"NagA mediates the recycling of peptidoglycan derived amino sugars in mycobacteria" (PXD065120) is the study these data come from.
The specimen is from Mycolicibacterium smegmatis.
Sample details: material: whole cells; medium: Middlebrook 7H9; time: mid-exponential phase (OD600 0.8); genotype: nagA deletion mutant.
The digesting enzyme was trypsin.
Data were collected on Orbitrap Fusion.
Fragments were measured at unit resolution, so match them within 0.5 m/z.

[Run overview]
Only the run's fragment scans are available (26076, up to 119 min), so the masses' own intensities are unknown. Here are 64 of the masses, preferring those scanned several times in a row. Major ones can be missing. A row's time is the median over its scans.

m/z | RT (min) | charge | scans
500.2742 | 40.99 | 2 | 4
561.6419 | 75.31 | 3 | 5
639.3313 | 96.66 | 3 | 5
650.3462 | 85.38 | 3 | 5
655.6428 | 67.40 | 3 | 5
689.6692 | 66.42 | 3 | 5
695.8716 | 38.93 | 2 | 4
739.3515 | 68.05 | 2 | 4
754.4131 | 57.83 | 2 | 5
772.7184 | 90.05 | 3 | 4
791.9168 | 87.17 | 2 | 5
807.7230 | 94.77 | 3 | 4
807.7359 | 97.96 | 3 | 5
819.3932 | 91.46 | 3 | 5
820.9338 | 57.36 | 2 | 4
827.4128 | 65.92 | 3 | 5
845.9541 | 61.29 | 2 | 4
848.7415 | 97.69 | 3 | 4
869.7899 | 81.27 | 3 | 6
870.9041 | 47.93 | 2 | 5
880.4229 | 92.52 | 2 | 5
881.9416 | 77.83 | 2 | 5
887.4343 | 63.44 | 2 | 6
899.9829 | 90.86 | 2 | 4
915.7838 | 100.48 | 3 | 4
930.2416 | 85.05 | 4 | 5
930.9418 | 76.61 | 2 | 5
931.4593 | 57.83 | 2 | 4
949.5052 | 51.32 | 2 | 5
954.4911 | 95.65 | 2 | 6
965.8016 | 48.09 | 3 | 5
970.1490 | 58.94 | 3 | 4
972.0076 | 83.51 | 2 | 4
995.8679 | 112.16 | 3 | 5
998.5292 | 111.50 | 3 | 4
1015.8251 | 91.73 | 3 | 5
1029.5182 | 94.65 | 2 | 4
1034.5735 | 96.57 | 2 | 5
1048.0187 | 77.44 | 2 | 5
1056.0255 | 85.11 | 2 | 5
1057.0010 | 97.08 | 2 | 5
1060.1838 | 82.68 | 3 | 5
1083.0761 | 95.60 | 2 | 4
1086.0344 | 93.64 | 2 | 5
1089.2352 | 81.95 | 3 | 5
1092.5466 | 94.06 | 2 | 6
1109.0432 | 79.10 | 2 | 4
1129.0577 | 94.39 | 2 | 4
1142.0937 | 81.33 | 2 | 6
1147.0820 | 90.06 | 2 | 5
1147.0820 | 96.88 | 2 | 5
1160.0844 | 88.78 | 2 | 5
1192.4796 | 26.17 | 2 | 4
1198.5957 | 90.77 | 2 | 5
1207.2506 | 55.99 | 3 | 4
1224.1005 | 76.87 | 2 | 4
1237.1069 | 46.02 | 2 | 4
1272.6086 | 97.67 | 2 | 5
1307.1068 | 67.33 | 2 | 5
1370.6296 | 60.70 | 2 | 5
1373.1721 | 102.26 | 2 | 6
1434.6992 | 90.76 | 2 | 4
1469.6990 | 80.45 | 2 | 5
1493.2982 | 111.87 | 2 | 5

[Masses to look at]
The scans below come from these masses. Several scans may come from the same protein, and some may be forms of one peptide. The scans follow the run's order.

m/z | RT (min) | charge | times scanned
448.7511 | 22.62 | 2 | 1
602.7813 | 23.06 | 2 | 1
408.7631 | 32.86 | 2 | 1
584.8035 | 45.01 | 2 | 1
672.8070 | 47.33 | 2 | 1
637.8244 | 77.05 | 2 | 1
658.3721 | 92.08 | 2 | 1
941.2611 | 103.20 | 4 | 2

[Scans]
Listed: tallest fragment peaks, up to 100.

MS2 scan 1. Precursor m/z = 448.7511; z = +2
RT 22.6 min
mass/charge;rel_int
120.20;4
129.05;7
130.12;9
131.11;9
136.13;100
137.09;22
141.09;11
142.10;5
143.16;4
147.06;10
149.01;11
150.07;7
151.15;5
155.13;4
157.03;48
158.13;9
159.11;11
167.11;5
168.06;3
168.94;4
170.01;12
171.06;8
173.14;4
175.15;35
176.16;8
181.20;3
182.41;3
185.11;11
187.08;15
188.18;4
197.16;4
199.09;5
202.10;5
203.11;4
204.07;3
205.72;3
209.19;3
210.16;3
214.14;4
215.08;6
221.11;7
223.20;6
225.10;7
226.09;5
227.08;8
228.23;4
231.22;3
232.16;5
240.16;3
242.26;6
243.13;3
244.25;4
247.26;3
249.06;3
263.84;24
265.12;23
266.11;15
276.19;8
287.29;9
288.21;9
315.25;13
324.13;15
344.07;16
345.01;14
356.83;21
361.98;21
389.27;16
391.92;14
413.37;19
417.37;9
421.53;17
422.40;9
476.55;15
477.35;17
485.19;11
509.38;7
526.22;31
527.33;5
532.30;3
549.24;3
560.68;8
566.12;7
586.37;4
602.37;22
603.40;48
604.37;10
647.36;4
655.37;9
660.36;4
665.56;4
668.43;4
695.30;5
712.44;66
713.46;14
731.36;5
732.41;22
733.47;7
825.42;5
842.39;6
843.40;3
Shortlist: {"ALGEHLTR": 0.99}
Matched peaks:
- y1+, 175.15
- y2+, 276.19
- y3+, 389.27
- y4+, 526.22
- y4++, 263.84
- y5+, 655.37
- y6+, 712.44
- y6++, 356.83
- y7+, 825.42
- y7++, 413.37
- b2+, 185.11
- b3+, 242.26
- b2-H2O+, 167.11
- b6-H2O+, 603.40
- a3+, 214.14
- a2+ or y1-H2O+, 157.03
- y4+ 13C, 527.33
- b6-H2O+ 13C, 604.37
- y6+ 13C, 713.46

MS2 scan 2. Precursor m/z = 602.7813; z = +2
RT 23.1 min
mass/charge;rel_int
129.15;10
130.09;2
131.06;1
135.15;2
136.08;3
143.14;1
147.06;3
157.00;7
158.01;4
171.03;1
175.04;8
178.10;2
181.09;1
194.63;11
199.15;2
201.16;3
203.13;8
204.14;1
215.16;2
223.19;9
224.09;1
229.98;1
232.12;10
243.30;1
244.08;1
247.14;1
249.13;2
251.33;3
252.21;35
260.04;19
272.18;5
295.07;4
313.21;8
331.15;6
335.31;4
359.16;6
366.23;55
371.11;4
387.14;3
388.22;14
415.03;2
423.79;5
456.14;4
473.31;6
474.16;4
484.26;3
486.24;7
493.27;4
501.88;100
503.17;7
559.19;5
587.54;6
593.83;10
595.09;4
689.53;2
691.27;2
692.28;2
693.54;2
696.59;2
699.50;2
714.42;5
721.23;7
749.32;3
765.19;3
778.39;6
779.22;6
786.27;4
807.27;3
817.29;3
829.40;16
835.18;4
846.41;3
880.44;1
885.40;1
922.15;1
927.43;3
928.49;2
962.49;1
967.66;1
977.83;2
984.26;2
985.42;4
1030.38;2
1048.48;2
Shortlist: {"SDGVDLDDRGR": 0.99}
Matched peaks:
- y3+, 388.22
- y4+, 503.17
- y6++, 366.23
- y7+, 846.41
- y7++, 423.79
- y8++, 473.31
- y9++, 501.88
- b2+, 203.13
- b3+, 260.04
- b4+, 359.16
- b5+, 474.16
- b8+, 817.29
- b10+, 1030.38
- y1-H2O+, 157.00
- y2-NH3+, 215.16
- y3-NH3+, 371.11
- y4-NH3+, 486.24
- y6-NH3+, 714.42
- y7-NH3+, 829.40
- y8-H2O+, 927.43
- y9-NH3+, 985.42
- b5-H2O+, 456.14
- a4+, 331.15
- y2+ or a3+, 232.12
- p-H2O++, 593.83

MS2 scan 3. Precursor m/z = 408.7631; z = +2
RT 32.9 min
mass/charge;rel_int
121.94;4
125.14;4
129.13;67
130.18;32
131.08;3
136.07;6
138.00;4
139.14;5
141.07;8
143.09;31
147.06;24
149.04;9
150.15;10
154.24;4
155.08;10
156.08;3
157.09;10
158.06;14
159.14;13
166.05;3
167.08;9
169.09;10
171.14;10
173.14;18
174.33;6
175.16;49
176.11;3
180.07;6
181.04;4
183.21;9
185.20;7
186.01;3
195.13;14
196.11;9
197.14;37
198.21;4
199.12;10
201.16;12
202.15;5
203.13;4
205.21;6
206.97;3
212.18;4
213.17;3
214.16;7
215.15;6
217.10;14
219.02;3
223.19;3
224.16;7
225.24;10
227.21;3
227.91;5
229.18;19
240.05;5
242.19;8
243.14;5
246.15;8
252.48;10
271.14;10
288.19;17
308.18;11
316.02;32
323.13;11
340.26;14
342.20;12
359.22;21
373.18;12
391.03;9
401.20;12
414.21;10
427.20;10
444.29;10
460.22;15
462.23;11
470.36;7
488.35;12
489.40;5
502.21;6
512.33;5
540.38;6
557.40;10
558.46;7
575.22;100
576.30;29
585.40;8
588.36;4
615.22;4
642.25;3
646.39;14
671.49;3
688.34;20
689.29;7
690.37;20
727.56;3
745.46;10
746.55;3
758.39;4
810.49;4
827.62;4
Shortlist: {"KISDLLK": 0.99}
Matched peaks:
- y1+, 147.06
- y3+, 373.18
- y4+, 488.35
- y5+, 575.22
- y5++, 288.19
- y6+, 688.34
- b4+, 444.29
- b5+, 557.40
- y1-H2O+, 129.13
- b2-H2O+, 224.16
- b2-NH3+, 225.24
- b4-NH3+, 427.20
- a2+, 214.16
- y4+ 13C, 489.40
- y5+ 13C, 576.30
- y6+ 13C, 689.29

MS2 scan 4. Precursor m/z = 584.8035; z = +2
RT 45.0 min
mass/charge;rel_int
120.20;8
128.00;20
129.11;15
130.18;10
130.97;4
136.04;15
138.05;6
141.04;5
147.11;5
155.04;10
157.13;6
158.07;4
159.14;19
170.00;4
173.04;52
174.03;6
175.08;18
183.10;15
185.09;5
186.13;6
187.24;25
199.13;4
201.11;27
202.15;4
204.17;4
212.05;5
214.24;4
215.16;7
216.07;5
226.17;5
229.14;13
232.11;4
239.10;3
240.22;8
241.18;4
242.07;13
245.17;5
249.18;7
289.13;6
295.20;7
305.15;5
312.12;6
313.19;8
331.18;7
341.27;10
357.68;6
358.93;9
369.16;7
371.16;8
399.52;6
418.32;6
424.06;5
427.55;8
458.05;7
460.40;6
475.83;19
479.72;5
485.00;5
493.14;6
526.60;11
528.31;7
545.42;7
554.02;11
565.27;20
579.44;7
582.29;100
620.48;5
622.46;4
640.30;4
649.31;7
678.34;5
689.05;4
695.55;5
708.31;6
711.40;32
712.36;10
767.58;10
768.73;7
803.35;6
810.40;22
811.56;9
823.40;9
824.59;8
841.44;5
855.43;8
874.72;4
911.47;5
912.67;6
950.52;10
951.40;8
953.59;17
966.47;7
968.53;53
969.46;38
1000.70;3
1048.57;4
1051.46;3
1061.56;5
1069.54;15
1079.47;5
Shortlist: {"VTGTVEPYFR": 0.99}
Matched peaks:
- y1+, 175.08
- y4+, 582.29
- y5+, 711.40
- y6+, 810.40
- y7+, 911.47
- y8+, 968.53
- y9+, 1069.54
- b2+, 201.11
- y1-H2O+, 157.13
- y2-NH3+, 305.15
- y4-NH3+, 565.27
- y8-H2O+, 950.52
- y8-H2O++, 475.83
- y9-H2O+, 1051.46
- b2-H2O+, 183.10
- b3-H2O+, 240.22
- b4-H2O+, 341.27
- a2+, 173.04
- a4+, 331.18
- a9+, 966.47
- imm F, 120.20
- imm Y, 136.04
- y5+ 13C, 712.36
- y6+ 13C, 811.56
- y8+ 13C, 969.46

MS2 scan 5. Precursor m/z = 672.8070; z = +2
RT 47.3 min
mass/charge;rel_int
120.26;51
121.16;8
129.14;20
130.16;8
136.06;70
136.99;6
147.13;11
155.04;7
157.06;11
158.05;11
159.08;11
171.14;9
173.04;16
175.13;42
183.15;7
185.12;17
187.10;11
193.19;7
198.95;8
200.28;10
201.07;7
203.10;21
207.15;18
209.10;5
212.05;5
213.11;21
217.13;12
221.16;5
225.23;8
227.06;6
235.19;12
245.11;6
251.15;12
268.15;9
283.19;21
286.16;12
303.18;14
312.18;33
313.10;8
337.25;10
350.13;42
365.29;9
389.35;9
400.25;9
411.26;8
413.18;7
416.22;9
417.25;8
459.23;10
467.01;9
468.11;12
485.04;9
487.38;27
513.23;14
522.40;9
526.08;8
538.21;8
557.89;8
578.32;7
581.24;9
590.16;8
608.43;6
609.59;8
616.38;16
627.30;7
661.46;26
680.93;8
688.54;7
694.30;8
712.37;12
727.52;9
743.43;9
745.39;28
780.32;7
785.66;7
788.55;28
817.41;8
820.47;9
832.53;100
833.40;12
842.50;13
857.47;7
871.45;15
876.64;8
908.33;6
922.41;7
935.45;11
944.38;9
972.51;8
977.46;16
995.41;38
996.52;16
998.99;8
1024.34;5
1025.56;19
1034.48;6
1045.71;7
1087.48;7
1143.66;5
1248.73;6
Shortlist: {"SDFYSEEALQR": 0.99}
Matched peaks:
- y2+, 303.18
- y3+, 416.22
- y4+, 487.38
- y5+, 616.38
- y6+, 745.39
- y7+, 832.53
- y8+, 995.41
- b2+, 203.10
- b3+, 350.13
- b4+, 513.23
- y1-H2O+, 157.06
- y2-NH3+, 286.16
- y8-H2O+, 977.46
- b2-H2O+, 185.12
- y1+ or a2+, 175.13
- imm F, 120.26
- imm Y, 136.06
- y7+ 13C, 833.40
- y8+ 13C, 996.52

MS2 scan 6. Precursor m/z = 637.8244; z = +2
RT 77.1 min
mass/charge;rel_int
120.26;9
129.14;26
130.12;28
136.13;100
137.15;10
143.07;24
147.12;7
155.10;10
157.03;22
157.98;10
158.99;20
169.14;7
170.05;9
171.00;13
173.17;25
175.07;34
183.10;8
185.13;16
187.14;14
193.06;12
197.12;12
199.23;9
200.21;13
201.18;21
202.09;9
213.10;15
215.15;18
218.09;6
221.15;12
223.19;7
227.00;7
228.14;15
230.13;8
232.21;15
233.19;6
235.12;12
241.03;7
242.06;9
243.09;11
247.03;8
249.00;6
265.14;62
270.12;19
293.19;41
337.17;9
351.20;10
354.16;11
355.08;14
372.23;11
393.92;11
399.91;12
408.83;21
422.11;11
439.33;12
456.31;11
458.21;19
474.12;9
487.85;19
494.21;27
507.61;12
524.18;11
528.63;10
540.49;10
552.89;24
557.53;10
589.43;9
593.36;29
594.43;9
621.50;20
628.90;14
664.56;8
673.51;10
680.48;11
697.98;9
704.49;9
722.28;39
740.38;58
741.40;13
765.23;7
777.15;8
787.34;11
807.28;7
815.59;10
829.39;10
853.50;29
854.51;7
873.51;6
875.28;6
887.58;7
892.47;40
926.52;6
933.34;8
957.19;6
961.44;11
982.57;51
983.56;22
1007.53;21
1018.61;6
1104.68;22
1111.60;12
Shortlist: {"YEELFVVYGR": 0.99}
Matched peaks:
- y1+, 175.07
- y2+, 232.21
- y4+, 494.21
- y5+, 593.36
- y6+, 740.38
- y7+, 853.50
- y8+, 982.57
- y9+, 1111.60
- b2+, 293.19
- b3+, 422.11
- y2-NH3+, 215.15
- a2+, 265.14
- p-H2O++, 628.90
- y5+ 13C, 594.43
- y6+ 13C, 741.40
- y7+ 13C, 854.51
- y8+ 13C, 983.56

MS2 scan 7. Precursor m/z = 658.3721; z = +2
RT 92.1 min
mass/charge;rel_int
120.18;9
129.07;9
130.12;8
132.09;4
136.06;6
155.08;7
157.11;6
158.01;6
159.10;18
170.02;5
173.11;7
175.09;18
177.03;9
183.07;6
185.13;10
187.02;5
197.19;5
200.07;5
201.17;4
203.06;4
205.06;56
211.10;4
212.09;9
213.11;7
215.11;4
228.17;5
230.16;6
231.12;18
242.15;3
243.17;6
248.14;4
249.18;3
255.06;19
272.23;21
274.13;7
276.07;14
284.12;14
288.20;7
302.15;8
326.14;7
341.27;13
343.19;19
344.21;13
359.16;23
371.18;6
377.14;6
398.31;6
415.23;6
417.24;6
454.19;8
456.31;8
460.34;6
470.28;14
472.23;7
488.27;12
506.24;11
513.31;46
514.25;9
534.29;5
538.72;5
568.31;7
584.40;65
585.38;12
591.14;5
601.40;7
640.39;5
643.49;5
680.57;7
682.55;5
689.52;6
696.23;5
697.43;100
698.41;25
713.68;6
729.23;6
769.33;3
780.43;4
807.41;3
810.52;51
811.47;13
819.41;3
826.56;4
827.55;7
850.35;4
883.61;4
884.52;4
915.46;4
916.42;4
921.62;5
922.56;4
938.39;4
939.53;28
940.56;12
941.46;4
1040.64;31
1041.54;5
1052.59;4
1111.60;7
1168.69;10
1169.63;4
Shortlist: {"FGATEILAGLAPR": 0.99}
Matched peaks:
- y1+, 175.09
- y2+, 272.23
- y3+, 343.19
- y4+, 456.31
- y5+, 513.31
- y6+, 584.40
- y7+, 697.43
- y8+, 810.52
- y9+, 939.53
- y9++, 470.28
- y10+, 1040.64
- y11+, 1111.60
- y12+, 1168.69
- b2+, 205.06
- b3+, 276.07
- b4+, 377.14
- b5+, 506.24
- y1-H2O+, 157.11
- y2-NH3+, 255.06
- y3-NH3+, 326.14
- y9-H2O+, 921.62
- b2-H2O+, 187.02
- b4-H2O+, 359.16
- b5-H2O+, 488.27
- a2+, 177.03
- a3+, 248.14
- y5+ 13C, 514.25
- y6+ 13C, 585.38
- y7+ 13C, 698.41
- y8+ 13C, 811.47
- y9+ 13C, 940.56
- y10+ 13C, 1041.54
- y12+ 13C, 1169.63

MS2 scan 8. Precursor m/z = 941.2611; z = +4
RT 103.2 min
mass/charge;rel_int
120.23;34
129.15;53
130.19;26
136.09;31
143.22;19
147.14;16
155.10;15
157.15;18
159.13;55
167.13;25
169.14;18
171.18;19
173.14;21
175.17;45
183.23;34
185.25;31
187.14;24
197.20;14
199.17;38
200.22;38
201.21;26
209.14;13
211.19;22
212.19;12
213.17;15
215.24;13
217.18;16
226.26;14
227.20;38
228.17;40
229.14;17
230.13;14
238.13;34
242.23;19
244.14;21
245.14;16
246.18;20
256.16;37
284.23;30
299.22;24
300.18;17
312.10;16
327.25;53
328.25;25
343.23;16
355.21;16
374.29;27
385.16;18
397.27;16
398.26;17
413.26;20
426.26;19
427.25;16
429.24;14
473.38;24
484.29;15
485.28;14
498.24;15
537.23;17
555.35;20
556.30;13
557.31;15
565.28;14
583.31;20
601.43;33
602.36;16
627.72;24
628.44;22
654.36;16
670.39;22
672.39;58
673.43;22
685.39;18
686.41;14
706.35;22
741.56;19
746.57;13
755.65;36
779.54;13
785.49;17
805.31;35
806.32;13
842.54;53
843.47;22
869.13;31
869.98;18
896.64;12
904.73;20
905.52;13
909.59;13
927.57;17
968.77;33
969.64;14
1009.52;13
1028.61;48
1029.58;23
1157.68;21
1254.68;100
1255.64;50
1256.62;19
Shortlist: {"KISDLLKEPLWSVVQAQPSAAVFPEGEGLAQVQAR": 0.99}
Matched peaks:
- y1+, 175.17
- y2+, 246.18
- y3+, 374.29
- y4+, 473.38
- y5+, 601.43
- y6+, 672.39
- y7+, 785.49
- y8+, 842.54
- y10+, 1028.61
- y11+, 1157.68
- y12+, 1254.68
- b2+, 242.23
- b5+, 557.31
- b6+, 670.39
- b8+, 927.57
- b13++, 755.65
- b14++, 805.31
- b15++, 869.13
- b16++, 904.73
- b17++, 968.77
- y1-H2O+, 157.15
- y2-H2O+, 228.17
- b4-H2O+, 426.26
- b8-H2O+, 909.59
- imm F, 120.23
- imm W, 159.13
- y5+ 13C, 602.36
- y6+ 13C, 673.43
- y8+ 13C, 843.47
- y10+ 13C, 1029.58
- y12+ 13C, 1255.64

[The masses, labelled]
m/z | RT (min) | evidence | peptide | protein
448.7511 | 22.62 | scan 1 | ALGEHLTR | lerK
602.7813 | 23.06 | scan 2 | SDGVDLDDRGR | Phosphoglycerate mutase family protein (A0QZY4)
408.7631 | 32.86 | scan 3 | KISDLLK | Phosphoglycerate mutase family protein (A0QZY4)
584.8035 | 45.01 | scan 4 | VTGTVEPYFR | Glutathione peroxidase (I7G3H5)
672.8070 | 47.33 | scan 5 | SDFYSEEALQR | Glutathione peroxidase (I7G3H5)
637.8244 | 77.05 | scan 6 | YEELFVVYGR | lerK
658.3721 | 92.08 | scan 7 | FGATEILAGLAPR | echA17
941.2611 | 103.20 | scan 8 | KISDLLKEPLWSVVQAQPSAAVFPEGEGLAQVQAR | Phosphoglycerate mutase family protein (A0QZY4)

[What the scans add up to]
- Scans 1 and 6: 2 peptides of L-erythrulose 1-kinase (lerK, A0R758). These scans cover residues 269-278 and 564-571 of its 571 residues.
- Scans 2, 3 and 8: 3 peptides of Phosphoglycerate mutase family protein (MSMEG_4193, A0QZY4). These scans cover residues 23-33 and 92-126 of its 223 residues.
- Scans 4 and 5: 2 peptides of Glutathione peroxidase (MSMEI_3644, I7G3H5). These scans cover residues 20-30 and 73-82 of its 85 residues.